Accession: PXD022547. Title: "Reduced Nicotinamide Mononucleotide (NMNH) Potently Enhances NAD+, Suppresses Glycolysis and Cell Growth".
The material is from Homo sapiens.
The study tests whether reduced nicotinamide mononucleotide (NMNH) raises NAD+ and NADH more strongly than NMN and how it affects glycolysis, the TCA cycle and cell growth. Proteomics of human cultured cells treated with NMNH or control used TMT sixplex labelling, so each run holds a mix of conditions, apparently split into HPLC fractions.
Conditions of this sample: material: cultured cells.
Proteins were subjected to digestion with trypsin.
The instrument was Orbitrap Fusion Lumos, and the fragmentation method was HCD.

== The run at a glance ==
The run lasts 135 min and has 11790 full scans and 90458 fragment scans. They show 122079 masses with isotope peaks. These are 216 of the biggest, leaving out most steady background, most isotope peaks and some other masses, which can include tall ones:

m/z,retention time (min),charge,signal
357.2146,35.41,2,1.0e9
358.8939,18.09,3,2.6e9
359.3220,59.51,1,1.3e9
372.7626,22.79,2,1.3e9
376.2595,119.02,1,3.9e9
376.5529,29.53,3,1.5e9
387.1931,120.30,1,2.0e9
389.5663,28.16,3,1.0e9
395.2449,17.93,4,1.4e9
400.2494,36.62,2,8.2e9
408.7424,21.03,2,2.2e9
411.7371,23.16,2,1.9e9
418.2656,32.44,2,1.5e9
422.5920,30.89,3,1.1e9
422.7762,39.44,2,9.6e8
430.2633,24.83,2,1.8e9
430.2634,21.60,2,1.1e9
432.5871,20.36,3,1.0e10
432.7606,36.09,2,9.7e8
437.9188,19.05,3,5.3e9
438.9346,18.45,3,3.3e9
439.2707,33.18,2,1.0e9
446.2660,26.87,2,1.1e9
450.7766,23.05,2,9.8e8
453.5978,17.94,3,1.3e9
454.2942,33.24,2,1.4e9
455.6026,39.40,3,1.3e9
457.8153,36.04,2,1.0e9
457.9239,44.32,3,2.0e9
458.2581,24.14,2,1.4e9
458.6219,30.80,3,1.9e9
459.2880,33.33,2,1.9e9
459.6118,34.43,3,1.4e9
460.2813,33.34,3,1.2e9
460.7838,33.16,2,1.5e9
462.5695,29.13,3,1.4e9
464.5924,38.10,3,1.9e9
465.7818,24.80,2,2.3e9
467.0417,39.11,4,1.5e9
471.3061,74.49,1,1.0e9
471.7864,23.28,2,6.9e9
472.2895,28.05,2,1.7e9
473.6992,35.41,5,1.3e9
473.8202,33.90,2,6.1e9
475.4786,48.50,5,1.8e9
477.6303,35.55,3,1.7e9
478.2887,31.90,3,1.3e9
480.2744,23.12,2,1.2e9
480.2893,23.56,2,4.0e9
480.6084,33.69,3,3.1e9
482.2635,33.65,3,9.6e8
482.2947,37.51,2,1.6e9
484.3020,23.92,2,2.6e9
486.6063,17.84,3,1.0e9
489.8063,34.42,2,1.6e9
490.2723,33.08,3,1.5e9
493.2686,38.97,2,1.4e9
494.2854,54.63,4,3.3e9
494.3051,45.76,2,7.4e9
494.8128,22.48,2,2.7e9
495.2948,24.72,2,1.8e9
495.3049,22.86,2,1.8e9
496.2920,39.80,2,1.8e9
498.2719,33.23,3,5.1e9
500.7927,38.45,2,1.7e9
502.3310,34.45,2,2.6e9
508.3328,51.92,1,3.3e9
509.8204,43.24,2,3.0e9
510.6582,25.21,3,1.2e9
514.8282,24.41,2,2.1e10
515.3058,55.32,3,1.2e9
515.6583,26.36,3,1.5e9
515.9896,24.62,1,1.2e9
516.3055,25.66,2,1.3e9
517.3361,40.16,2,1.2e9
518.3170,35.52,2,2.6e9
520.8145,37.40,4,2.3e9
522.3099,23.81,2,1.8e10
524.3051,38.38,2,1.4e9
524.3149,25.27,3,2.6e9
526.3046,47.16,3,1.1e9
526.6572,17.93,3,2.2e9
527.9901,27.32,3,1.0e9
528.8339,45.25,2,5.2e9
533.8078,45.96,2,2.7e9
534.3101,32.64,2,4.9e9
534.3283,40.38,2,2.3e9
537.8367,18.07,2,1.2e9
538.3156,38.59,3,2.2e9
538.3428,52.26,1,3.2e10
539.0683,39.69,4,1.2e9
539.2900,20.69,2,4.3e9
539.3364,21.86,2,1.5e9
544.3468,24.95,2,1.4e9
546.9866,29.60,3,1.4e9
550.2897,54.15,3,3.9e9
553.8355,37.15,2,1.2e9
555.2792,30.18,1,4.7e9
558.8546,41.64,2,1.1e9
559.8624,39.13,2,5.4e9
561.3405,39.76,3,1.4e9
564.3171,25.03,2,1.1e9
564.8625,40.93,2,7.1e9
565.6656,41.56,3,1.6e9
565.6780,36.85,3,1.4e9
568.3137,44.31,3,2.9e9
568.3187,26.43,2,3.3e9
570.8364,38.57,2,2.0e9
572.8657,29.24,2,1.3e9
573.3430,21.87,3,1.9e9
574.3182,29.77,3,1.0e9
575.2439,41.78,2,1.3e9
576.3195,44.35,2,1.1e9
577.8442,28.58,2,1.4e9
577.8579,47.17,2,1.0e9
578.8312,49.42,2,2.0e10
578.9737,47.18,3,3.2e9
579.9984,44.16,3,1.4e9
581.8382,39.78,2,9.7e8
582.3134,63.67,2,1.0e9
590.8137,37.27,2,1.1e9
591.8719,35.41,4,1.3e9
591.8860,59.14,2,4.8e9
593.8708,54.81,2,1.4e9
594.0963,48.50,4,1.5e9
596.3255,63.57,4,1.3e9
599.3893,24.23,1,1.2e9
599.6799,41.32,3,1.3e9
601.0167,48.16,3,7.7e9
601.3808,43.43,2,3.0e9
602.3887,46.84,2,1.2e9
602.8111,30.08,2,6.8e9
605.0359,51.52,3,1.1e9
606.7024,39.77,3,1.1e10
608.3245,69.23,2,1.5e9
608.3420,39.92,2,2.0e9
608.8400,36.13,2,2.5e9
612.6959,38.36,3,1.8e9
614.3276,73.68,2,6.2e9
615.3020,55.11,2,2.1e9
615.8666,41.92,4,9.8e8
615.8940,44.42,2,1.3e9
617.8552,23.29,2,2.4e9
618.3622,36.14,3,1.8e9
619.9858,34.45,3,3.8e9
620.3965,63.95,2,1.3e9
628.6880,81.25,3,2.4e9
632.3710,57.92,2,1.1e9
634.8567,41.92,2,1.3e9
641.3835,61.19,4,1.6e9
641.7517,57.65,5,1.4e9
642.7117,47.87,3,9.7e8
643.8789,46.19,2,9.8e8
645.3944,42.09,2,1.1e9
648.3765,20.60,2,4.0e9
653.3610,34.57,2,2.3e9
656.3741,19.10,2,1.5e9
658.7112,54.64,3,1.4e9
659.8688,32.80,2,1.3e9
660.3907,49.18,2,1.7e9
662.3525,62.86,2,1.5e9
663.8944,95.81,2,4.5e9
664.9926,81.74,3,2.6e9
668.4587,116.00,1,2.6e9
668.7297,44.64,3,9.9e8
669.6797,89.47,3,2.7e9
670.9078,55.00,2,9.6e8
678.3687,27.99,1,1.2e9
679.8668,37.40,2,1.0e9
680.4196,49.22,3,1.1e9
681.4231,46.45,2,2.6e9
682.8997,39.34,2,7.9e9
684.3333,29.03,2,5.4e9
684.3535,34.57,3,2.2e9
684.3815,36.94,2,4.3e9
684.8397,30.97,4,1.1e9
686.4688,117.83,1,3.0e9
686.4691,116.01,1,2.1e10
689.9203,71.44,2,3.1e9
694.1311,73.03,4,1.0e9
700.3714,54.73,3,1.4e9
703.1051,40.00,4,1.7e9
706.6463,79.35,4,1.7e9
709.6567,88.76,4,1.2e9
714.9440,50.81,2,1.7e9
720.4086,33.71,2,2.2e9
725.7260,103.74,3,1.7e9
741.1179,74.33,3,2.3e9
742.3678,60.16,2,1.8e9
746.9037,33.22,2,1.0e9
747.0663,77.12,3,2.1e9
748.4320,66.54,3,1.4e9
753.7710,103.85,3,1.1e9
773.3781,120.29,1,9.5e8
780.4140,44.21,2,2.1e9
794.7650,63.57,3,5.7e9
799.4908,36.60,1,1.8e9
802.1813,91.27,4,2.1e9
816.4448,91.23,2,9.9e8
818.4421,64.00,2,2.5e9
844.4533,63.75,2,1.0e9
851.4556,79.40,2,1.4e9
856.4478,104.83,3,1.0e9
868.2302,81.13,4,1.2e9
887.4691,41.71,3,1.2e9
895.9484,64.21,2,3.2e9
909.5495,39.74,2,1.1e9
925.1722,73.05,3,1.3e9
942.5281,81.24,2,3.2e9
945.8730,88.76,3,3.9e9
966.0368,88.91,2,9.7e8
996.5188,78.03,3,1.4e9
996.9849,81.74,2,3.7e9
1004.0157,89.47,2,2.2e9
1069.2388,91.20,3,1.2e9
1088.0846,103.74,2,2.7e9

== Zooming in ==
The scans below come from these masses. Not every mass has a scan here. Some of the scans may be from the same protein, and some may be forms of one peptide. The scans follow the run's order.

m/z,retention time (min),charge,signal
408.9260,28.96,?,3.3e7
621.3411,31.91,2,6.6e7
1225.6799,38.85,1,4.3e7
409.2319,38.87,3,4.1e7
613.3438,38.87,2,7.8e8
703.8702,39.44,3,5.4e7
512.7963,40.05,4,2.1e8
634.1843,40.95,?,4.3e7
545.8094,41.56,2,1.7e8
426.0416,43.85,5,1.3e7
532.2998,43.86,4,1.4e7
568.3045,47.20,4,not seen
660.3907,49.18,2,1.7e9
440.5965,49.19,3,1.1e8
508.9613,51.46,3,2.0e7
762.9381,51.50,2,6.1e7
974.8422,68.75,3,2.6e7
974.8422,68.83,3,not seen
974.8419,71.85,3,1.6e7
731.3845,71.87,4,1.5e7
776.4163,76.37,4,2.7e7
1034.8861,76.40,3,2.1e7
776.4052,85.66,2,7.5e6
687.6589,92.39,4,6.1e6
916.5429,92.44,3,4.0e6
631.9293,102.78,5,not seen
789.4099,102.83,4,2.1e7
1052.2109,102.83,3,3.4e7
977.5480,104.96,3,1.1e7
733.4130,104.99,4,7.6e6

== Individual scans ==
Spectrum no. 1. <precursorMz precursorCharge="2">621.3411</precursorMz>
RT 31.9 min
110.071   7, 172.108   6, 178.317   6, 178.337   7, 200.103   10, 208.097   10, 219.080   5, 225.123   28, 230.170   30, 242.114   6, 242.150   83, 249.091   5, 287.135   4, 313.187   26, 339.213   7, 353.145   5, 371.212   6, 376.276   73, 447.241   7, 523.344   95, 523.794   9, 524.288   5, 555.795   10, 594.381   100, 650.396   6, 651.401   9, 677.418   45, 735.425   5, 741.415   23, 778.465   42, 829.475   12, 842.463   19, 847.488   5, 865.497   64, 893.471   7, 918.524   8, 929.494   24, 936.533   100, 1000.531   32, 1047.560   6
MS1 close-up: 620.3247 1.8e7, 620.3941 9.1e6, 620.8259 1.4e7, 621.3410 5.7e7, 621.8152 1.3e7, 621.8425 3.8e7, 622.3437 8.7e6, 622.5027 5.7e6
Candidate: IQASTM[+15.9949]AFK[+229.1629] (99%)
From: Transgelin-2 (TAGLN2, P37802)
Peak assignments: 376.276 -> y1, 523.344 -> y2, 594.381 -> y3, 741.415 -> y4, 371.212 -> y4^2, 842.463 -> y5, 929.494 -> y6, 1000.531 -> y7, 242.150 -> b2, 313.187 -> b3, 677.418 -> y4-CH4SO, 339.213 -> y4-CH4SO^2, 778.465 -> y5-CH4SO, 865.497 -> y6-CH4SO, 936.533 -> y7-CH4SO, 555.795 -> y8-H2O^2, 225.123 -> b2-NH3, 172.108 -> internal QA-CO, 200.103 -> internal QA, 219.080 -> internal M[+15.9949]A, 249.091 -> internal TM[+15.9949], 287.135 -> internal QAS, 230.170 -> intact tag

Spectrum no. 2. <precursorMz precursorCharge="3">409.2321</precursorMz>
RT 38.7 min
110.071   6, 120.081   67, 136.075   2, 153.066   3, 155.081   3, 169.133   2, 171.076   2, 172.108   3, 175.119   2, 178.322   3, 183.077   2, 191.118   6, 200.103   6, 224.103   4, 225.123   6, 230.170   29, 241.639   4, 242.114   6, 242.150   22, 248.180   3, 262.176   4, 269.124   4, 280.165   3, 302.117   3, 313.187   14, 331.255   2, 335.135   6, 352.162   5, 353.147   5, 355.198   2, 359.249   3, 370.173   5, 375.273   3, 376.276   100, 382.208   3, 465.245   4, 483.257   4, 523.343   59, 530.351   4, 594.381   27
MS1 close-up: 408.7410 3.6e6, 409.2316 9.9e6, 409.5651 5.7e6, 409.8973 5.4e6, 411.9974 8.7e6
Compared with scan 1, this peptide measures about 15.99 Da lighter. Shared peaks include that scan's b2, b3, y1, y2 and y3.
Candidate: IQASTMAFK[+229.1629] (98%)
From: Transgelin-2 (TAGLN2, P37802)
Peak assignments: 376.276 -> y1, 523.343 -> y2, 262.176 -> y2^2, 594.381 -> y3, 242.150 -> b2, 313.187 -> b3, 359.249 -> y1-NH3, 225.123 -> b2-NH3, 382.208 -> b4-H2O, 483.257 -> b5-H2O, 172.108 -> internal QA-CO, 200.103 -> internal QA, 120.081 -> immonium F, 230.170 -> intact tag

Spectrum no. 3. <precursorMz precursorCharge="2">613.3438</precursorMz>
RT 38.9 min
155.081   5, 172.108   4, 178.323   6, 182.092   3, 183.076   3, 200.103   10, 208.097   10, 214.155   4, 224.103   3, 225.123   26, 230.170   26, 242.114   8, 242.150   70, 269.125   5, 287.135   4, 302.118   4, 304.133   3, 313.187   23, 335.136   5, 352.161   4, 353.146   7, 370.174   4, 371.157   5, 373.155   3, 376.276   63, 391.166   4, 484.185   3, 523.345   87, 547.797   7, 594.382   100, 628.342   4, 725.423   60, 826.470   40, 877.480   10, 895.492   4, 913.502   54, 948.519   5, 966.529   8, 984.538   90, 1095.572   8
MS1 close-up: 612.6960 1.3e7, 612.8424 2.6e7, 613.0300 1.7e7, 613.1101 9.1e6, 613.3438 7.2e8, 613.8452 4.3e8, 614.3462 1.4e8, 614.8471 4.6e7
Same neutral mass as scan 2, at another charge and at about the same time. Recurring here: scan 2's b2, b3, y1, y2 and y3.
Candidate: IQASTMAFK[+229.1629] (99%)
From: Transgelin-2 (TAGLN2, P37802)
Peak assignments: 376.276 -> y1, 523.345 -> y2, 594.382 -> y3, 725.423 -> y4, 826.470 -> y5, 913.502 -> y6, 984.538 -> y7, 242.150 -> b2, 313.187 -> b3, 895.492 -> y6-H2O, 966.529 -> y7-H2O, 1095.572 -> y8-NH3, 547.797 -> y8-H2O^2, 225.123 -> b2-NH3, 214.155 -> a2, 172.108 -> internal QA-CO, 200.103 -> internal QA, 269.125 -> internal QAS-H2O, 287.135 -> internal QAS, 304.133 -> internal TMA, 391.166 -> internal ASTM, 230.170 -> intact tag

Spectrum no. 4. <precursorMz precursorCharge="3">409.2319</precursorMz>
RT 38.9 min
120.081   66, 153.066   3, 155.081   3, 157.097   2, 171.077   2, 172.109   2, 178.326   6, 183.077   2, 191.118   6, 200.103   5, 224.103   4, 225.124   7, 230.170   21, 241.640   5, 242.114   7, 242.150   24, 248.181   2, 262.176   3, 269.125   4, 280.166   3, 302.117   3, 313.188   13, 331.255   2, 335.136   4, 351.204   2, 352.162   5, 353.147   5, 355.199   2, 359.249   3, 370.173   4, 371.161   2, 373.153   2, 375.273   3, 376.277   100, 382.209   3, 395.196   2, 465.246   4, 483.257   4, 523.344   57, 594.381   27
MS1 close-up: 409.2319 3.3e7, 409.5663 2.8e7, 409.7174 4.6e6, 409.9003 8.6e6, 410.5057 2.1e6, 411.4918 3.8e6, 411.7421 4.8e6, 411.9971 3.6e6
The same precursor as scan 2 and at about the same time. Shared peaks include that scan's b2, b3, y1, y2, y2^2 and y3.
Candidate: IQASTMAFK[+229.1629] (98%)
From: Transgelin-2 (TAGLN2, P37802)
Peak assignments: 376.277 -> y1, 523.344 -> y2, 262.176 -> y2^2, 594.381 -> y3, 242.150 -> b2, 313.188 -> b3, 359.249 -> y1-NH3, 225.124 -> b2-NH3, 382.209 -> b4-H2O, 483.257 -> b5-H2O, 172.109 -> internal QA-CO, 200.103 -> internal QA, 120.081 -> immonium F, 230.170 -> intact tag

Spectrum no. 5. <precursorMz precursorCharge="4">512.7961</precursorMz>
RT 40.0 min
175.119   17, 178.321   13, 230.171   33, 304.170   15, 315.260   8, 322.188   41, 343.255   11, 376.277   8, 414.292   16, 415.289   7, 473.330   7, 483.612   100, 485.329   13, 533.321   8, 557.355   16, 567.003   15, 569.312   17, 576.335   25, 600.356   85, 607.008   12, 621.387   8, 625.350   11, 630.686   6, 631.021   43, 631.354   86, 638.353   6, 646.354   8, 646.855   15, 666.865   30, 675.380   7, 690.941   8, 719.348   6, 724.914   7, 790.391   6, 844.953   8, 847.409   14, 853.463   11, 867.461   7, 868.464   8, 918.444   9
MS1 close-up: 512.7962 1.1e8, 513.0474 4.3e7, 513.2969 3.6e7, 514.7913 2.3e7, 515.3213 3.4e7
Candidate: [+229.1629]-LAADVGK[+229.1629]AGAEREFR (99%)
From: ADP/ATP translocase 2 (SLC25A5, P05141)
Peak assignments: 175.119 -> y1, 322.188 -> y2, 304.170 -> y4^2, 675.380 -> y10^2, 724.914 -> y11^2, 483.612 -> y11^3, 853.463 -> y14^2, 569.312 -> y14^3, 343.255 -> b1, 414.292 -> b2, 485.329 -> b3, 600.356 -> b4, 557.355 -> b7^2, 621.387 -> b9^2, 533.321 -> b12^3, 576.335 -> b13^3, 719.348 -> y5-NH3, 790.391 -> y6-NH3, 847.409 -> y7-NH3, 918.444 -> y8-NH3, 638.353 -> y9-NH3^2, 666.865 -> y10-NH3^2, 844.953 -> y14-NH3^2, 315.260 -> a1, 415.289 -> internal GK[+229.1629], 230.171 -> intact tag

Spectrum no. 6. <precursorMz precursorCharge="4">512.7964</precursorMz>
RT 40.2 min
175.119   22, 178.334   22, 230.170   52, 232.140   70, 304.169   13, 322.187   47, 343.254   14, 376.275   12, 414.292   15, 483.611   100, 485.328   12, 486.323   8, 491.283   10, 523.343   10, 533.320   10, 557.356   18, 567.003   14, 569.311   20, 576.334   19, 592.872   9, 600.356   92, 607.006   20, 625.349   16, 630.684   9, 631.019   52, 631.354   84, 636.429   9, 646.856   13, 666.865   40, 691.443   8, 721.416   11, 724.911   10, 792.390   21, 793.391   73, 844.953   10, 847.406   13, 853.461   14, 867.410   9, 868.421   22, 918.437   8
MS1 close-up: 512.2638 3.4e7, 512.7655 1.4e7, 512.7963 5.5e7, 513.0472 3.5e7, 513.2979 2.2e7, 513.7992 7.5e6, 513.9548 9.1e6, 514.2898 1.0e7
Same precursor as scan 5 and at about the same time. The peaks in common include that scan's b13^3, y1, y2, y4^2, y11^2, y11^3, y14^2 and y14^3.
Candidate: [+229.1629]-LAADVGK[+229.1629]AGAEREFR (99%)
From: ADP/ATP translocase 2 (SLC25A5, P05141)
Peak assignments: 175.119 -> y1, 322.187 -> y2, 304.169 -> y4^2, 724.911 -> y11^2, 483.611 -> y11^3, 853.461 -> y14^2, 569.311 -> y14^3, 343.254 -> b1, 414.292 -> b2, 485.328 -> b3, 600.356 -> b4, 557.356 -> b7^2, 592.872 -> b8^2, 533.320 -> b12^3, 576.334 -> b13^3, 625.349 -> b14^3, 847.406 -> y7-NH3, 918.437 -> y8-NH3, 666.865 -> y10-NH3^2, 844.953 -> y14-NH3^2, 486.323 -> internal GK[+229.1629]A, 230.170 -> intact tag

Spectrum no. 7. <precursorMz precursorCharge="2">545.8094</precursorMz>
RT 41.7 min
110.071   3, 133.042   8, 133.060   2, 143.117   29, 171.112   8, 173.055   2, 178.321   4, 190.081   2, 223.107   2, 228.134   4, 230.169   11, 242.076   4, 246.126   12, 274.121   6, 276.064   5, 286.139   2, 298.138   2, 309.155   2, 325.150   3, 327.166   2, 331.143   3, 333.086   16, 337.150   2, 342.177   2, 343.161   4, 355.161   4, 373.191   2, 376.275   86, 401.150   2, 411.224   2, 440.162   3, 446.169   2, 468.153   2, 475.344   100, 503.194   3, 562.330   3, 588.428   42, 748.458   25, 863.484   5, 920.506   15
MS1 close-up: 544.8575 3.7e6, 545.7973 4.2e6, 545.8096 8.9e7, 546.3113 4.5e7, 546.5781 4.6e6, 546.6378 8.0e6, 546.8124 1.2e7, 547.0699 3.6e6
Candidate: GLGDC[+57.0215]LVK[+229.1629] (99%)
From: ADP/ATP translocase 2 (SLC25A5, P05141) (or a close relative)
Peak assignments: 376.275 -> y1, 475.344 -> y2, 588.428 -> y3, 748.458 -> y4, 863.484 -> y5, 920.506 -> y6, 171.112 -> b2, 228.134 -> b3, 343.161 -> b4, 503.194 -> b5, 325.150 -> b4-H2O, 143.117 -> a2, 173.055 -> internal GD, 246.126 -> internal C[+57.0215]L-CO, 274.121 -> internal C[+57.0215]L, 276.064 -> internal DC[+57.0215], 286.139 -> internal LGD, 333.086 -> internal GDC[+57.0215], 373.191 -> internal C[+57.0215]LV, 446.169 -> internal LGDC[+57.0215], 133.042 -> immonium C(cam), 230.169 -> intact tag

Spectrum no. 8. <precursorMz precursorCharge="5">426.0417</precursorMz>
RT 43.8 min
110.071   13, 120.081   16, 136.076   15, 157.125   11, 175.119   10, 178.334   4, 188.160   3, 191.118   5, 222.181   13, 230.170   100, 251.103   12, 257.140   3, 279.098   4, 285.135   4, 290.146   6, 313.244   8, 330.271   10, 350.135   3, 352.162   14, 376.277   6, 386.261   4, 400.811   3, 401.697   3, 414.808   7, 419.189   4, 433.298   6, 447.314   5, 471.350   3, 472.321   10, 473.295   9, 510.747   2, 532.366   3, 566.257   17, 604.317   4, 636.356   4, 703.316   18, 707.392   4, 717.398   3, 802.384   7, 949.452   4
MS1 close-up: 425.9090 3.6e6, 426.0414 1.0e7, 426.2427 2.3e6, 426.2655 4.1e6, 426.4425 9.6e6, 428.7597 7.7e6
Candidate: K[+229.1629]LK[+229.1629]DYAFVHFEDR (90%); alternatively [+229.1629]-KLK[+229.1629]DYAFVHFEDR (10%)
Localization is not certain.
From: Heterogeneous nuclear ribonucleoprotein R (HNRNPR, O43390)
Peak assignments, taking the likeliest candidate: 175.119 -> y1, 290.146 -> y2, 419.189 -> y3, 566.257 -> y4, 703.316 -> y5, 352.162 -> y5^2, 802.384 -> y6, 401.697 -> y6^2, 949.452 -> y7, 510.747 -> y8^2, 471.350 -> b2, 414.808 -> b3^2, 472.321 -> b4^2, 330.271 -> a1, 251.103 -> internal DY-CO, 257.140 -> internal HF-CO, 279.098 -> internal DY, 285.135 -> internal HF, 350.135 -> internal DYA, 473.295 -> internal K[+229.1629]D, 636.356 -> internal K[+229.1629]DY, 707.392 -> internal K[+229.1629]DYA, 110.071 -> immonium H, 120.081 -> immonium F, 136.076 -> immonium Y, 230.170 -> intact tag

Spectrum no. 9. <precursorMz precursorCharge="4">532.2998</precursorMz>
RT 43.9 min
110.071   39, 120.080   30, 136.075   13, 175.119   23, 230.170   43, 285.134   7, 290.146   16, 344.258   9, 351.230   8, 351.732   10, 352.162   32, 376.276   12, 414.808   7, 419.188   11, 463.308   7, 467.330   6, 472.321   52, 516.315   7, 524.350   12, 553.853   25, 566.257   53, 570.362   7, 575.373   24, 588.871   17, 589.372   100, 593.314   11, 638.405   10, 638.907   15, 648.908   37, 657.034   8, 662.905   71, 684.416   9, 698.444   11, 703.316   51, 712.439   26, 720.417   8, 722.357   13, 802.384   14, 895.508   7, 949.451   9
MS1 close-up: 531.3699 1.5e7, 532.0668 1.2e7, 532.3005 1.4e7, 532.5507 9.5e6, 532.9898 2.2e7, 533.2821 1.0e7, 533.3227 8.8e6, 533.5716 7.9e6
Same neutral mass as scan 8, at another charge and at about the same time. Shared peaks include scan 8's y1, y2, y3, y4, y5, y5^2, y6 and y7.
Candidate: K[+229.1629]LK[+229.1629]DYAFVHFEDR (60%); alternatively [+229.1629]-KLK[+229.1629]DYAFVHFEDR (40%)
Localization is not certain.
From: Heterogeneous nuclear ribonucleoprotein R (HNRNPR, O43390)
Peak assignments, taking the likeliest candidate: 175.119 -> y1, 290.146 -> y2, 419.188 -> y3, 566.257 -> y4, 703.316 -> y5, 352.162 -> y5^2, 802.384 -> y6, 949.451 -> y7, 414.808 -> b3^2, 472.321 -> b4^2, 553.853 -> b5^2, 589.372 -> b6^2, 662.905 -> b7^2, 712.439 -> b8^2, 285.134 -> internal HF, 110.071 -> immonium H, 120.080 -> immonium F, 136.075 -> immonium Y, 230.170 -> intact tag

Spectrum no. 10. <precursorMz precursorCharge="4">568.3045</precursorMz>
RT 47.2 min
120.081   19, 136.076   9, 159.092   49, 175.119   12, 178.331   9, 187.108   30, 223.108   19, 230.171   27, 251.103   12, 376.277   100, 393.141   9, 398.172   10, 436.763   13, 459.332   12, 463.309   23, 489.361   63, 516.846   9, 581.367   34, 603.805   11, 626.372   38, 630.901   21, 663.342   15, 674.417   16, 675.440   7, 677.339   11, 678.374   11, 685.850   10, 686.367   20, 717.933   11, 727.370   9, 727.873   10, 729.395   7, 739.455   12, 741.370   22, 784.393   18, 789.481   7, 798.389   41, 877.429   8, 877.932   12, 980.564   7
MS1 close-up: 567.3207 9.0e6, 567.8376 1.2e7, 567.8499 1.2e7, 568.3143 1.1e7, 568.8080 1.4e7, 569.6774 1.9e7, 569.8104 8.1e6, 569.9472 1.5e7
Candidate: DVGRPQPGRENFQNWLK[+229.1629] (90%)
From: Transgelin-2 (TAGLN2, P37802)
Peak assignments: 376.277 -> y1, 489.361 -> y2, 675.440 -> y3, 789.481 -> y4, 603.805 -> b11^2, 677.339 -> b12^2, 741.370 -> b13^2, 798.389 -> b14^2, 187.108 -> a2, 120.081 -> immonium F, 159.092 -> immonium W, 230.171 -> intact tag

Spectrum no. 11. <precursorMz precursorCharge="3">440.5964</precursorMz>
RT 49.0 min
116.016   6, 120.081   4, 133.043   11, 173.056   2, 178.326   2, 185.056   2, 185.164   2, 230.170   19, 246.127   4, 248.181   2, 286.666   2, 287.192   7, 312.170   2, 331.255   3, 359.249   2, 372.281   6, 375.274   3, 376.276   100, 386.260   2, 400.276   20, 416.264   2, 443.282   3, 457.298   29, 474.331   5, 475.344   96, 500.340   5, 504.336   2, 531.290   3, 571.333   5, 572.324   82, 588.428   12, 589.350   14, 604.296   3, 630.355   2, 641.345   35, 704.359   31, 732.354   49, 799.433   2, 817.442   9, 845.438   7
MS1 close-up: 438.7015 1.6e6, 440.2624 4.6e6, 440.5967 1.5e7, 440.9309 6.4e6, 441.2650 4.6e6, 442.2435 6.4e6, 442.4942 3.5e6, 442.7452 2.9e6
Compared with scan 7, the neutral mass is about 229.16 Da heavier. The peaks in common include scan 7's y1, y2 and y3. Moved by the same mass: scan 7's b2 to 400.276, b3 to 457.298, b4 to 572.324, b5 to 732.354.
Candidate: [+229.1629]-GLGDC[+57.0215]LVK[+229.1629] (99%)
From: ADP/ATP translocase 2 (SLC25A5, P05141) (or a close relative)
Peak assignments: 376.276 -> y1, 475.344 -> y2, 588.428 -> y3, 287.192 -> b1, 400.276 -> b2, 457.298 -> b3, 572.324 -> b4, 732.354 -> b5, 845.438 -> b6, 359.249 -> y1-NH3, 372.281 -> a2, 704.359 -> a5, 817.442 -> a6, 173.056 -> internal GD, 133.043 -> immonium C(cam), 230.170 -> intact tag

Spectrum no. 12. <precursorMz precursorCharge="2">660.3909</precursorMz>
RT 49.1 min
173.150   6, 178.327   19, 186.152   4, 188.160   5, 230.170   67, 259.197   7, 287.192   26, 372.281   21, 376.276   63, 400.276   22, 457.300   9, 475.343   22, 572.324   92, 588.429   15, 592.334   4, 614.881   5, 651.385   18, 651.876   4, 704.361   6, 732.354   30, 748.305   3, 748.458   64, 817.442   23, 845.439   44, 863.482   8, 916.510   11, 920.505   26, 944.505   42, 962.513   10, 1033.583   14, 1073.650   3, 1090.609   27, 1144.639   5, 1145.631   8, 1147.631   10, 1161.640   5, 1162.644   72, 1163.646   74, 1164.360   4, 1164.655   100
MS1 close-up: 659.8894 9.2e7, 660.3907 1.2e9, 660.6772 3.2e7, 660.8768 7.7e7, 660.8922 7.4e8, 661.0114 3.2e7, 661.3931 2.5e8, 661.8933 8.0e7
The same neutral mass as scan 11, at another charge and at about the same time. The peaks in common include that scan's b2, b3, b4, b5, b6, y1, y2 and y3.
Candidate: [+229.1629]-GLGDC[+57.0215]LVK[+229.1629] (99%)
From: ADP/ATP translocase 2 (SLC25A5, P05141) (or a close relative)
Peak assignments: 376.276 -> y1, 475.343 -> y2, 588.429 -> y3, 748.458 -> y4, 863.482 -> y5, 920.505 -> y6, 1033.583 -> y7, 287.192 -> b1, 400.276 -> b2, 457.300 -> b3, 572.324 -> b4, 732.354 -> b5, 845.439 -> b6, 944.505 -> b7, 259.197 -> a1, 372.281 -> a2, 704.361 -> a5, 817.442 -> a6, 916.510 -> a7, 651.385 -> prec-H2O^2, 651.876 -> prec-NH3^2, 230.170 -> intact tag

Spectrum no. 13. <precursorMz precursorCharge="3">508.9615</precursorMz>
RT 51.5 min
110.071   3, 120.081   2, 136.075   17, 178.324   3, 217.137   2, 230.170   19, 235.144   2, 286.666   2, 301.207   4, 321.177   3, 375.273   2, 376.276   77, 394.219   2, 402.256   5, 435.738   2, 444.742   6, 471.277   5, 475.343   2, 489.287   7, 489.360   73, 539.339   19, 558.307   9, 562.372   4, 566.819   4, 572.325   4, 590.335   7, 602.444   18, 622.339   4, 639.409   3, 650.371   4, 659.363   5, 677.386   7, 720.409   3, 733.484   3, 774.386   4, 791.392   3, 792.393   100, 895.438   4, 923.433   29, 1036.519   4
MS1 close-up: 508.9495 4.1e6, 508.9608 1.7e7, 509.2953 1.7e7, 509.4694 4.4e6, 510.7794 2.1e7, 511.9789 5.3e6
Candidate: [+229.1629]-ATSTSDMLLK[+229.1629] (99%)
From: Pre-mRNA-splicing factor RBM22 (RBM22, Q9NW64)
Peak assignments: 376.276 -> y1, 489.360 -> y2, 602.444 -> y3, 733.484 -> y4, 301.207 -> b1, 402.256 -> b2, 489.287 -> b3, 590.335 -> b4, 792.393 -> b6, 923.433 -> b7, 1036.519 -> b8, 471.277 -> b3-H2O, 572.325 -> b4-H2O, 659.363 -> b5-H2O, 774.386 -> b6-H2O, 895.438 -> a7, 230.170 -> intact tag

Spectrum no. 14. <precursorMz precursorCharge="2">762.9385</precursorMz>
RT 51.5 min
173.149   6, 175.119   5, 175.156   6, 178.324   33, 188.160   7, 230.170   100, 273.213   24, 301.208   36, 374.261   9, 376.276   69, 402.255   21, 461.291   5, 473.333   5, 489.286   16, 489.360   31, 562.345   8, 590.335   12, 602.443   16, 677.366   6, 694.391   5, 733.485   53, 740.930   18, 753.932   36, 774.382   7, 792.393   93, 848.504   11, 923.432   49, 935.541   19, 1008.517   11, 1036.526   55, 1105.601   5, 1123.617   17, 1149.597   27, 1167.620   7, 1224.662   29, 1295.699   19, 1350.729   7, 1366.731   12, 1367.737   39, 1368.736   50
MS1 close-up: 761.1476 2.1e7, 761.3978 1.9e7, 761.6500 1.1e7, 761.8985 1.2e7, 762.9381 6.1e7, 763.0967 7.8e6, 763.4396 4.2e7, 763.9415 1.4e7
The same neutral mass as scan 13, at another charge and at about the same time. Recurring here: scan 13's b4, b6, b7, b8, y1, y2, y3 and y4.
Candidate: [+229.1629]-ATSTSDMLLK[+229.1629] (99%)
From: Pre-mRNA-splicing factor RBM22 (RBM22, Q9NW64)
Peak assignments: 376.276 -> y1, 489.360 -> y2, 602.443 -> y3, 733.485 -> y4, 848.504 -> y5, 935.541 -> y6, 1123.617 -> y8, 1224.662 -> y9, 301.208 -> b1, 402.255 -> b2, 489.286 -> b3, 590.335 -> b4, 677.366 -> b5, 792.393 -> b6, 923.432 -> b7, 1036.526 -> b8, 1149.597 -> b9, 1105.601 -> y8-H2O, 774.382 -> b6-H2O, 273.213 -> a1, 374.261 -> a2, 461.291 -> a3, 1008.517 -> a8, 753.932 -> prec-H2O^2, 230.170 -> intact tag

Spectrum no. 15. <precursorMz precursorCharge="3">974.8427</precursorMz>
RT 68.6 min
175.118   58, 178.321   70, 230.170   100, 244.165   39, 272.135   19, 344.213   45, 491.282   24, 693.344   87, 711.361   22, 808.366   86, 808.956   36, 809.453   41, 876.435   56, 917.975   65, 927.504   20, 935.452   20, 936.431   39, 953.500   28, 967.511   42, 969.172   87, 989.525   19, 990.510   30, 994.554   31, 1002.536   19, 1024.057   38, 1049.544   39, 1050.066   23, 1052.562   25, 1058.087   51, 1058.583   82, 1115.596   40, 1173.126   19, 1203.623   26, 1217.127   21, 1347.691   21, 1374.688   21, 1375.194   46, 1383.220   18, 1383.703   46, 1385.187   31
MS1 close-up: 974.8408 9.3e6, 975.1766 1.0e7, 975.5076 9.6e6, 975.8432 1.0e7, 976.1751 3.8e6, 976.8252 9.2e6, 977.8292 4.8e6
Candidate: [+229.1629]-NFSDN[+0.9840]QLQEGK[+229.1629]NVIGLQMGTNR (95%)
From: Transgelin-2 (TAGLN2, P37802)
Peak assignments: 175.118 -> y1, 876.435 -> y8, 989.525 -> y9, 808.956 -> y13^2, 1058.087 -> y17^2, 1115.596 -> y18^2, 344.213 -> b1, 491.282 -> b2, 693.344 -> b4, 808.366 -> b5, 936.431 -> b6, 917.975 -> b12^2, 967.511 -> b13^2, 1024.057 -> b14^2, 1052.562 -> b15^2, 1173.126 -> b17^2, 1374.688 -> b21^2, 272.135 -> y2-NH3, 969.172 -> prec-NH3^3, 230.170 -> intact tag, 809.453 -> y13^2 isotope, 1058.583 -> y17^2 isotope, 1375.194 -> b21^2 isotope

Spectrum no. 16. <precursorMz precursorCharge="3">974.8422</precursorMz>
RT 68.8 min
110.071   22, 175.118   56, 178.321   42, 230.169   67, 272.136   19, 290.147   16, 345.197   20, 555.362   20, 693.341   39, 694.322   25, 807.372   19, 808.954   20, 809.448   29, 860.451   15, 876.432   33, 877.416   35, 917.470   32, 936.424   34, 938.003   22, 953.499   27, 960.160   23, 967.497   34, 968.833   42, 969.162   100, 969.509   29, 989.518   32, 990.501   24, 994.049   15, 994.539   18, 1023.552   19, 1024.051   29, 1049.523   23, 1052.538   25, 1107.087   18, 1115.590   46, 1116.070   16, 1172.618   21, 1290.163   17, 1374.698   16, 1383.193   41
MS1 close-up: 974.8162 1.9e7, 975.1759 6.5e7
Candidate: [+229.1629]-NFSDNQ[+0.9840]LQEGK[+229.1629]NVIGLQMGTNR (40%); alternatively [+229.1629]-NFSDNQLQEGK[+229.1629]NVIGLQMGTN[+0.9840]R (30%); alternatively [+229.1629]-N[+0.9840]FSDNQLQEGK[+229.1629]NVIGLQMGTNR (5%)
Localization is not certain.
From: Transgelin-2 (TAGLN2, P37802), if the peptide is right
Peak assignments, taking the likeliest candidate: 175.118 -> y1, 876.432 -> y8, 989.518 -> y9, 808.954 -> y13^2, 994.049 -> y16^2, 1115.590 -> y18^2, 1290.163 -> y21^2, 693.341 -> b4, 807.372 -> b5, 936.424 -> b6, 1049.523 -> b7, 967.497 -> b13^2, 1024.051 -> b14^2, 1052.538 -> b15^2, 1374.698 -> b21^2, 272.136 -> y2-NH3, 1107.087 -> y18-NH3^2, 968.833 -> prec-H2O^3, 969.162 -> prec-NH3^3, 230.169 -> intact tag, 809.448 -> y13^2 isotope

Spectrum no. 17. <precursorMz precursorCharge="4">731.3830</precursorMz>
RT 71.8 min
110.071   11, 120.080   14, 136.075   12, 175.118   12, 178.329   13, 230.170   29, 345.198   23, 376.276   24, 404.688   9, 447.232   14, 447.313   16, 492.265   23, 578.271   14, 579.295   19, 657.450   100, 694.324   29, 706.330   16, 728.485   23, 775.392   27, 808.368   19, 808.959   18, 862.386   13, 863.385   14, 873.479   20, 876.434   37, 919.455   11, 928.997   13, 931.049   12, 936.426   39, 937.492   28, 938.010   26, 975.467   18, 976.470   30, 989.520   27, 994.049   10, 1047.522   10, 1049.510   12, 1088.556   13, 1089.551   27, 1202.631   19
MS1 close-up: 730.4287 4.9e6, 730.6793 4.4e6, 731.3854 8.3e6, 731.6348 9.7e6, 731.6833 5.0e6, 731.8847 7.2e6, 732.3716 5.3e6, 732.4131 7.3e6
Same neutral mass as scan 15, at another charge, but 3 min later. A modification may sit on another residue here, which would move the fragments between the two sites. Shared peaks include that scan's b5, b6, y1, y8, y9 and y13^2.
Candidate: [+229.1629]-N[+0.9840]FSDNQLQEGK[+229.1629]NVIGLQMGTNR (99%)
From: Transgelin-2 (TAGLN2, P37802)
Peak assignments: 175.118 -> y1, 447.232 -> y4, 578.271 -> y5, 706.330 -> y6, 876.434 -> y8, 989.520 -> y9, 1202.631 -> y11, 808.959 -> y13^2, 873.479 -> y14^2, 994.049 -> y16^2, 345.198 -> b1, 492.265 -> b2, 579.295 -> b3, 694.324 -> b4, 808.368 -> b5, 936.426 -> b6, 1049.510 -> b7, 928.997 -> y15-NH3^2, 120.080 -> immonium F, 230.170 -> intact tag

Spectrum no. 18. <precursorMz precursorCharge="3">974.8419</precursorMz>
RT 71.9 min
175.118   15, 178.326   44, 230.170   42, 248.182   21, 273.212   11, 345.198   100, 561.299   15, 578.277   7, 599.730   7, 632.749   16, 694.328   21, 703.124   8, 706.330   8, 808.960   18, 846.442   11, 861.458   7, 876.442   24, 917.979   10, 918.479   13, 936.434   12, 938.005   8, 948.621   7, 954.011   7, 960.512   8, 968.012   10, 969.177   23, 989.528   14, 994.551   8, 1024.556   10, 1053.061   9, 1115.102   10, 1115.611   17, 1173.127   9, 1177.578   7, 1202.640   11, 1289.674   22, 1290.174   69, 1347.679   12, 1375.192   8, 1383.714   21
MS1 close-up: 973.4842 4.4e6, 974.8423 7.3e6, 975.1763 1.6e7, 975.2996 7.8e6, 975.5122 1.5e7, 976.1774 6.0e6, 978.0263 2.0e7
Same neutral mass as scan 17, at another charge and at about the same time. Shared peaks include scan 17's b6, y1, y5, y6, y8, y9, y11 and y13^2.
Candidate: [+229.1629]-N[+0.9840]FSDNQLQEGK[+229.1629]NVIGLQMGTNR (99%)
From: Transgelin-2 (TAGLN2, P37802)
Peak assignments: 175.118 -> y1, 578.277 -> y5, 706.330 -> y6, 876.442 -> y8, 989.528 -> y9, 1202.640 -> y11, 808.960 -> y13^2, 1115.102 -> y18^2, 1289.674 -> y21^2, 345.198 -> b1, 694.328 -> b4, 936.434 -> b6, 1177.578 -> b8, 917.979 -> b12^2, 1173.127 -> b17^2, 561.299 -> b3-H2O, 969.177 -> prec-NH3^3, 230.170 -> intact tag, 918.479 -> b12^2 isotope, 1115.611 -> y18^2 isotope

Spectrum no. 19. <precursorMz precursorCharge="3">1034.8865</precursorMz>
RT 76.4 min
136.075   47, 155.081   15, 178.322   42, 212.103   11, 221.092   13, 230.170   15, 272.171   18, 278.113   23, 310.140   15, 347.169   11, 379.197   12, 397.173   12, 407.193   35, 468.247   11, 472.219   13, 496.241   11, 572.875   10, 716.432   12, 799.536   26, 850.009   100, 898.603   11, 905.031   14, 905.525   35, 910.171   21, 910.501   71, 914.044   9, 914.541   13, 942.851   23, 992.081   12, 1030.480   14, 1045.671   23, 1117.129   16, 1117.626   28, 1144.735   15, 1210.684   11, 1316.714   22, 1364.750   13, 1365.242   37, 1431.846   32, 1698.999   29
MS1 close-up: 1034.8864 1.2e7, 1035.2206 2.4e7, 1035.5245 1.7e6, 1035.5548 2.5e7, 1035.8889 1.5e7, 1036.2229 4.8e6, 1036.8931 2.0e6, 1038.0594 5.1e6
Candidate: YGGPPPDSVYSGVQPGIGTEVFVGK[+229.1629]IPR (99%)
From: Heterogeneous nuclear ribonucleoprotein R (HNRNPR, O43390)
Peak assignments: 272.171 -> y2, 799.536 -> y5, 898.603 -> y6, 1045.671 -> y7, 1144.735 -> y8, 572.875 -> y8^2, 1431.846 -> y11, 716.432 -> y11^2, 1698.999 -> y14, 850.009 -> y14^2, 914.044 -> y15^2, 992.081 -> y17^2, 1117.129 -> y19^2, 1364.750 -> y24^2, 221.092 -> b2, 278.113 -> b3, 472.219 -> b5, 905.031 -> y15-H2O^2, 905.525 -> y15-NH3^2, 155.081 -> internal GP, 212.103 -> internal GGP, 310.140 -> internal PPD, 397.173 -> internal PPDS, 407.193 -> internal PPPD, 496.241 -> internal PPDSV, 136.075 -> immonium Y, 230.170 -> intact tag, 914.541 -> y15^2 isotope, 1117.626 -> y19^2 isotope, 1365.242 -> y24^2 isotope

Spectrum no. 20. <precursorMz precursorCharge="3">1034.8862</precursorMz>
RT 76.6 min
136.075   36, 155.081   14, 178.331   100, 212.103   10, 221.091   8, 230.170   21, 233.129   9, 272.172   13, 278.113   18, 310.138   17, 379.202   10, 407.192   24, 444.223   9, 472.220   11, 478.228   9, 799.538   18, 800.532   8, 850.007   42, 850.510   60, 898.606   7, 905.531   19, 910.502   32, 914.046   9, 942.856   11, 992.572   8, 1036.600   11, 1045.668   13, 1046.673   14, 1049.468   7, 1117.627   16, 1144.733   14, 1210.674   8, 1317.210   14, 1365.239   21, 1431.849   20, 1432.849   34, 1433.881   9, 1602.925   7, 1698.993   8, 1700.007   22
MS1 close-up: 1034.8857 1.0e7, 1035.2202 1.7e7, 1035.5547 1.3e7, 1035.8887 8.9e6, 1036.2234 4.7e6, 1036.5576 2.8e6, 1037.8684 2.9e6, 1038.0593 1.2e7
Same precursor as scan 19 and at about the same time. Recurring here: scan 19's y5, y6, y7, y8, y11, y14, y14^2 and y15^2.
Candidate: YGGPPPDSVYSGVQPGIGTEVFVGK[+229.1629]IPR (90%)
From: Heterogeneous nuclear ribonucleoprotein R (HNRNPR, O43390)
Peak assignments: 272.172 -> y2, 799.538 -> y5, 898.606 -> y6, 1045.668 -> y7, 1144.733 -> y8, 1431.849 -> y11, 1698.993 -> y14, 850.007 -> y14^2, 914.046 -> y15^2, 221.091 -> b2, 278.113 -> b3, 472.220 -> b5, 905.531 -> y15-NH3^2, 444.223 -> a5, 212.103 -> internal GGP, 310.138 -> internal PPD, 407.192 -> internal PPPD, 136.075 -> immonium Y, 230.170 -> intact tag, 850.510 -> y14^2 isotope, 1046.673 -> y7 isotope, 1432.849 -> y11 isotope

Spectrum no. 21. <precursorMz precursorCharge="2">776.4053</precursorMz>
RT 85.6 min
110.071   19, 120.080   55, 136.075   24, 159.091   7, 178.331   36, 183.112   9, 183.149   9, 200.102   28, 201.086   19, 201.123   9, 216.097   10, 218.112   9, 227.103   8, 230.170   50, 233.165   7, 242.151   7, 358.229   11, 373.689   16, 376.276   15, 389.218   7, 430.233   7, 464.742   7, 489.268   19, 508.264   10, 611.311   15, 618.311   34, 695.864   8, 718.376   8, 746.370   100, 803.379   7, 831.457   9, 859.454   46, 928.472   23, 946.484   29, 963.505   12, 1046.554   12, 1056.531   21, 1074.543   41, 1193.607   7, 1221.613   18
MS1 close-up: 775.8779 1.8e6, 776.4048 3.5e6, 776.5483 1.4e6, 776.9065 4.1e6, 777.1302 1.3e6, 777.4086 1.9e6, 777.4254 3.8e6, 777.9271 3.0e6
Candidate: [+229.1629]-QMEQISQFLQA (99%)
From: Transgelin-2 (TAGLN2, P37802)
Peak assignments: 218.112 -> y2, 358.229 -> b1, 489.268 -> b2, 618.311 -> b3, 746.370 -> b4, 859.454 -> b5, 946.484 -> b6, 1074.543 -> b7, 1221.613 -> b8, 200.102 -> y2-H2O, 201.086 -> y2-NH3, 928.472 -> b6-H2O, 1056.531 -> b7-H2O, 718.376 -> a4, 831.457 -> a5, 1046.554 -> a7, 183.112 -> internal IS-H2O, 201.123 -> internal IS, 216.097 -> internal SQ, 242.151 -> internal QI, 389.218 -> internal QFL, 120.080 -> immonium F, 230.170 -> intact tag

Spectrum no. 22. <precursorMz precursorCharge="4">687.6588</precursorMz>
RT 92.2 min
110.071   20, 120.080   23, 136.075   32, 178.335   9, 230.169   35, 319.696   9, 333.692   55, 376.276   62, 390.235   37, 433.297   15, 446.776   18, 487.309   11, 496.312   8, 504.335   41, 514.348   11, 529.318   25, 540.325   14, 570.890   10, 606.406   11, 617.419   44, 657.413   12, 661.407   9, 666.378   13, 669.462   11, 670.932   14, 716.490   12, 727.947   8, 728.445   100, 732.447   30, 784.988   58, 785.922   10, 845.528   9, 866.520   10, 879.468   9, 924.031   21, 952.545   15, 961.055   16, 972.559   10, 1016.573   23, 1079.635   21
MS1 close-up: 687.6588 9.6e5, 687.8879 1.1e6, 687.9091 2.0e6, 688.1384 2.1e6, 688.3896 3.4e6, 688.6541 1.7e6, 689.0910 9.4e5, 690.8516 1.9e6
Candidate: [+229.1629]-IIVK[+229.1629]DLAEDLYDGQVLQK[+229.1629] (99%)
From: Alpha-parvin (PARVA, Q9NVD7)
Peak assignments: 376.276 -> y1, 504.335 -> y2, 617.419 -> y3, 716.490 -> y4, 514.348 -> b5^2, 570.890 -> b6^2, 606.406 -> b7^2, 670.932 -> b8^2, 728.445 -> b9^2, 784.988 -> b10^2, 866.520 -> b11^2, 924.031 -> b12^2, 952.545 -> b13^2, 1016.573 -> b14^2, 487.309 -> y2-NH3, 657.413 -> internal K[+229.1629]DLA, 136.075 -> immonium Y, 230.169 -> intact tag

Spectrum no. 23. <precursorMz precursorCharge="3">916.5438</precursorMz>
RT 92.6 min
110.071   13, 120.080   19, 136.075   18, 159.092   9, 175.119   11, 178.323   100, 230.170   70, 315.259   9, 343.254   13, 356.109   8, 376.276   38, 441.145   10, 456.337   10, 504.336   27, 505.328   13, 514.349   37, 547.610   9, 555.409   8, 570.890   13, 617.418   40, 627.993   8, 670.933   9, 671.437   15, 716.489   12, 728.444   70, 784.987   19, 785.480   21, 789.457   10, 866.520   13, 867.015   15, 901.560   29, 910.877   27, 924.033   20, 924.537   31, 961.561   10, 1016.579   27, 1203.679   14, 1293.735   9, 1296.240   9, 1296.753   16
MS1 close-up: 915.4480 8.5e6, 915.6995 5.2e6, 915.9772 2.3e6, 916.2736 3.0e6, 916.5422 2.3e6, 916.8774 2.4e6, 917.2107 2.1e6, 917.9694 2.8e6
Same neutral mass as scan 22, in a different charge state and at about the same time. The peaks in common include scan 22's b9^2, b10^2, b11^2, b12^2, y1, y2, y3 and y4.
Candidate: [+229.1629]-IIVK[+229.1629]DLAEDLYDGQVLQK[+229.1629] (99%)
From: Alpha-parvin (PARVA, Q9NVD7)
Peak assignments: 376.276 -> y1, 504.336 -> y2, 617.418 -> y3, 716.489 -> y4, 901.560 -> y6, 343.254 -> b1, 456.337 -> b2, 555.409 -> b3, 514.349 -> b5^2, 570.890 -> b6^2, 670.933 -> b8^2, 728.444 -> b9^2, 784.987 -> b10^2, 866.520 -> b11^2, 924.033 -> b12^2, 315.259 -> a1, 910.877 -> prec-NH3^3, 136.075 -> immonium Y, 230.170 -> intact tag, 671.437 -> b8^2 isotope, 867.015 -> b11^2 isotope, 924.537 -> b12^2 isotope

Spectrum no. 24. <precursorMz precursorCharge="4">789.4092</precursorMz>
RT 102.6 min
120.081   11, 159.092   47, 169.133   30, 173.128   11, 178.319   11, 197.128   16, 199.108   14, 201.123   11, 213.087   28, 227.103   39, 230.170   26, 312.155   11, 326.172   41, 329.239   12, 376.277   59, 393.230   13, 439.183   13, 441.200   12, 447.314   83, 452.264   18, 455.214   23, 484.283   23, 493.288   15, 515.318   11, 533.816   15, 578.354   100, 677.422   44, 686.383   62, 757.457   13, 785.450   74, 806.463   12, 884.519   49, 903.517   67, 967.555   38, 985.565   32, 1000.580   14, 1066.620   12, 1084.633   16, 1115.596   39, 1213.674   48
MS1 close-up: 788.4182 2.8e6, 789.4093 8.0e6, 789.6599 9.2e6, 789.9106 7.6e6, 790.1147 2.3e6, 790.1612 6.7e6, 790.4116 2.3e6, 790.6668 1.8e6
Candidate: [+229.1629]-VWGNVVTVEWADPVEEPDPEVMAK[+229.1629] (99%)
From: Heterogeneous nuclear ribonucleoprotein R (HNRNPR, O43390)
Peak assignments: 376.277 -> y1, 447.314 -> y2, 578.354 -> y3, 677.422 -> y4, 806.463 -> y5, 903.517 -> y6, 452.264 -> y6^2, 1115.596 -> y8, 329.239 -> b1, 515.318 -> b2, 686.383 -> b4, 785.450 -> b5, 884.519 -> b6, 985.565 -> b7, 1084.633 -> b8, 1213.674 -> b9, 967.555 -> b7-H2O, 1066.620 -> b8-H2O, 757.457 -> a5, 169.133 -> internal PV-CO, 173.128 -> internal VT-CO, 197.128 -> internal PV, 199.108 -> internal EP-CO, 201.123 -> internal VT, 213.087 -> internal DP, 227.103 -> internal EP, 312.155 -> internal DPV, 326.172 -> internal PVE, 439.183 -> internal EPDP, 441.200 -> internal DPVE, 455.214 -> internal PVEE, 159.092 -> immonium W, 230.170 -> intact tag

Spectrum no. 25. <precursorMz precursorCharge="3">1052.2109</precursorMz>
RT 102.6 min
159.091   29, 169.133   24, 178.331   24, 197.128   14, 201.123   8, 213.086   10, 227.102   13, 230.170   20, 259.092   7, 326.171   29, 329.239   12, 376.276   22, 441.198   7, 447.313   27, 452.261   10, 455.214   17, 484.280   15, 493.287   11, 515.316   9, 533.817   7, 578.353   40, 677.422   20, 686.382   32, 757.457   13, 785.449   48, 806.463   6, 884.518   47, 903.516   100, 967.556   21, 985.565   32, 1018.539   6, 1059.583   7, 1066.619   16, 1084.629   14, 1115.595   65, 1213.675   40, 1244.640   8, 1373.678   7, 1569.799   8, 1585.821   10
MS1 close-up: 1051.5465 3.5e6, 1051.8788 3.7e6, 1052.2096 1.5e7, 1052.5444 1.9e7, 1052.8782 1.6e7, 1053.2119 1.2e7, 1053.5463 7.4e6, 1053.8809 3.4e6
Same neutral mass as scan 24, in a different charge state and at about the same time. The peaks in common include that scan's y1, y2, y3, y4, y5, y6, y6^2 and y8.
Candidate: [+229.1629]-VWGNVVTVEWADPVEEPDPEVMAK[+229.1629] (99%)
From: Heterogeneous nuclear ribonucleoprotein R (HNRNPR, O43390)
Peak assignments: 376.276 -> y1, 447.313 -> y2, 578.353 -> y3, 677.422 -> y4, 806.463 -> y5, 903.516 -> y6, 452.261 -> y6^2, 1018.539 -> y7, 1115.595 -> y8, 1244.640 -> y9, 1373.678 -> y10, 1569.799 -> y12, 329.239 -> b1, 515.316 -> b2, 686.382 -> b4, 785.449 -> b5, 884.518 -> b6, 985.565 -> b7, 1084.629 -> b8, 1213.675 -> b9, 1585.821 -> b12, 967.556 -> b7-H2O, 1066.619 -> b8-H2O, 757.457 -> a5, 169.133 -> internal PV-CO, 197.128 -> internal PV, 201.123 -> internal VT, 213.086 -> internal DP, 227.102 -> internal EP, 259.092 -> internal EE, 326.171 -> internal PVE, 441.198 -> internal DPVE, 455.214 -> internal PVEE, 159.091 -> immonium W, 230.170 -> intact tag

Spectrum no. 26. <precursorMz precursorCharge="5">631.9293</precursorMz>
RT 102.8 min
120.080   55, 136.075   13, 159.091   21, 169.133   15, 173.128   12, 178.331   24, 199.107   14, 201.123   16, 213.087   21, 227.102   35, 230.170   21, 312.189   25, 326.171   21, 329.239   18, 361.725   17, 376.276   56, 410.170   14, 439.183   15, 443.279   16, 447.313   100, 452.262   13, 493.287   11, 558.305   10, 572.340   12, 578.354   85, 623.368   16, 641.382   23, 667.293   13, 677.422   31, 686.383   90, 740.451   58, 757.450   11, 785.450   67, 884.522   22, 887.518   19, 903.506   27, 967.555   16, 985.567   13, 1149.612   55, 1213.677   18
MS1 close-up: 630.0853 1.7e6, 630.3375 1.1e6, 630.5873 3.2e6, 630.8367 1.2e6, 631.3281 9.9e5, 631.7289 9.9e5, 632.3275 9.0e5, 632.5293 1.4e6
Candidate: [+229.1629]-VWGNVVTVEWADPVEEPDPEVMAK[+229.1629] selected as M+1 (99%)
From: Heterogeneous nuclear ribonucleoprotein R (HNRNPR, O43390)
Peak assignments: 376.276 -> y1, 447.313 -> y2, 578.354 -> y3, 677.422 -> y4, 452.262 -> y6^2, 558.305 -> y8^2, 329.239 -> b1, 572.340 -> b3, 686.383 -> b4, 785.450 -> b5, 884.522 -> b6, 985.567 -> b7, 1213.677 -> b9, 967.555 -> b7-H2O, 173.128 -> internal VT-CO, 199.107 -> internal EP-CO, 201.123 -> internal VT, 213.087 -> internal DP, 227.102 -> internal EP, 326.171 -> internal PVE, 439.183 -> internal EPDP, 667.293 -> internal PVEEPD, 159.091 -> immonium W, 230.170 -> intact tag

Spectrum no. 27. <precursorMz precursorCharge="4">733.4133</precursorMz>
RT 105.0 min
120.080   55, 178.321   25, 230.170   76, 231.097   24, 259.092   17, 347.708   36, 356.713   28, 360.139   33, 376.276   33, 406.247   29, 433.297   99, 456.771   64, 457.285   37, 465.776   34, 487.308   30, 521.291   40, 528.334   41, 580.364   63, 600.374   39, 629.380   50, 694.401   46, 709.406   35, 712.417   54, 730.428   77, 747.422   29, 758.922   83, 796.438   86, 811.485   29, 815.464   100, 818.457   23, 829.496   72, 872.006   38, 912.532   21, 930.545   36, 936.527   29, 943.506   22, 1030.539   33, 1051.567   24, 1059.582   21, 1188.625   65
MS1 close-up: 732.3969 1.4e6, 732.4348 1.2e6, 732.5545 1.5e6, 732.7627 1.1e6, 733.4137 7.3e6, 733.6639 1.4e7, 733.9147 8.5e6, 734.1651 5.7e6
Candidate: [+229.1629]-NLATTVTEEILEK[+229.1629]SFSEFGK[+229.1629] (99%)
From: Heterogeneous nuclear ribonucleoprotein R (HNRNPR, O43390)
Peak assignments: 376.276 -> y1, 433.297 -> y2, 580.364 -> y3, 709.406 -> y4, 796.438 -> y5, 943.506 -> y6, 1030.539 -> y7, 694.401 -> y8^2, 758.922 -> y9^2, 815.464 -> y10^2, 872.006 -> y11^2, 936.527 -> y12^2, 1051.567 -> y14^2, 528.334 -> b3, 629.380 -> b4, 730.428 -> b5, 829.496 -> b6, 930.545 -> b7, 1059.582 -> b8, 1188.625 -> b9, 712.417 -> b5-H2O, 811.485 -> b6-H2O, 912.532 -> b7-H2O, 231.097 -> internal TE, 259.092 -> internal EE, 360.139 -> internal TEE, 487.308 -> internal EK[+229.1629], 120.080 -> immonium F, 230.170 -> intact tag

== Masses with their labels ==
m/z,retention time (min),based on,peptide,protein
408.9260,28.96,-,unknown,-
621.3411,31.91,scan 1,IQASTM[+15.9949]AFK[+229.1629],TAGLN2
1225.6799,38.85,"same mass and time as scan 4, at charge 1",IQASTMAFK[+229.1629],TAGLN2
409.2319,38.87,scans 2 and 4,IQASTMAFK[+229.1629],TAGLN2
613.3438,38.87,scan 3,IQASTMAFK[+229.1629],TAGLN2
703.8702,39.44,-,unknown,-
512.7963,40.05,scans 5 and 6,[+229.1629]-LAADVGK[+229.1629]AGAEREFR,SLC25A5
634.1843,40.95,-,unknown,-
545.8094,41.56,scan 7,GLGDC[+57.0215]LVK[+229.1629],SLC25A5 (or a close relative)
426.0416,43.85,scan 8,K[+229.1629]LK[+229.1629]DYAFVHFEDR (site uncertain),HNRNPR
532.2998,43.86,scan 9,K[+229.1629]LK[+229.1629]DYAFVHFEDR (site uncertain),HNRNPR
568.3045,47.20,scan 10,DVGRPQPGRENFQNWLK[+229.1629],TAGLN2
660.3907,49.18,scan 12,[+229.1629]-GLGDC[+57.0215]LVK[+229.1629],SLC25A5 (or a close relative)
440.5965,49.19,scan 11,[+229.1629]-GLGDC[+57.0215]LVK[+229.1629],SLC25A5 (or a close relative)
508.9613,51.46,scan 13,[+229.1629]-ATSTSDMLLK[+229.1629],RBM22
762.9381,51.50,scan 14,[+229.1629]-ATSTSDMLLK[+229.1629],RBM22
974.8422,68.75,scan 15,[+229.1629]-NFSDN[+0.9840]QLQEGK[+229.1629]NVIGLQMGTNR,TAGLN2
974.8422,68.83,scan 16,[+229.1629]-NFSDNQ[+0.9840]LQEGK[+229.1629]NVIGLQMGTNR (only a guess),"TAGLN2, if the peptide is right"
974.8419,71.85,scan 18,[+229.1629]-N[+0.9840]FSDNQLQEGK[+229.1629]NVIGLQMGTNR,TAGLN2
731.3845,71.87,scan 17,[+229.1629]-N[+0.9840]FSDNQLQEGK[+229.1629]NVIGLQMGTNR,TAGLN2
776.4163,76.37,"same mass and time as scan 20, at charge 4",YGGPPPDSVYSGVQPGIGTEVFVGK[+229.1629]IPR,HNRNPR
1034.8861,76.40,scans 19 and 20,YGGPPPDSVYSGVQPGIGTEVFVGK[+229.1629]IPR,HNRNPR
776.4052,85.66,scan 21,[+229.1629]-QMEQISQFLQA,TAGLN2
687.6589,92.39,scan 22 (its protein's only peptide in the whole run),[+229.1629]-IIVK[+229.1629]DLAEDLYDGQVLQK[+229.1629],PARVA (rests on one peptide)
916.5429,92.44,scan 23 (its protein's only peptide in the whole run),[+229.1629]-IIVK[+229.1629]DLAEDLYDGQVLQK[+229.1629],PARVA (rests on one peptide)
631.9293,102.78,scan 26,[+229.1629]-VWGNVVTVEWADPVEEPDPEVMAK[+229.1629] selected as M+1,HNRNPR
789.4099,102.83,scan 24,[+229.1629]-VWGNVVTVEWADPVEEPDPEVMAK[+229.1629],HNRNPR
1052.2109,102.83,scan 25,[+229.1629]-VWGNVVTVEWADPVEEPDPEVMAK[+229.1629],HNRNPR
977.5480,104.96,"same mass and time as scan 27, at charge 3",[+229.1629]-NLATTVTEEILEK[+229.1629]SFSEFGK[+229.1629],HNRNPR
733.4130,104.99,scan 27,[+229.1629]-NLATTVTEEILEK[+229.1629]SFSEFGK[+229.1629],HNRNPR

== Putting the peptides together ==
- Scans 1, 2, 3, 4, 10, 15, 17, 18 and 21: 4 peptides of Transgelin-2 (TAGLN2, P37802). These scans cover residues 41-57, 80-99 and 161-182 of its 199 residues. Scan 16 may belong here too.
- Scans 5, 6, 7, 11 and 12: 2 peptides of ADP/ATP translocase 2 (SLC25A5, P05141). These scans cover residues 141-163 of its 298 residues. 1 of the peptides could also come from a close relative.
- Scans 8, 9, 19, 20, 24, 25, 26 and 27: 4 peptides of Heterogeneous nuclear ribonucleoprotein R (HNRNPR, O43390). These scans cover residues 147-174, 316-339, 347-366 and 372-384 of its 633 residues.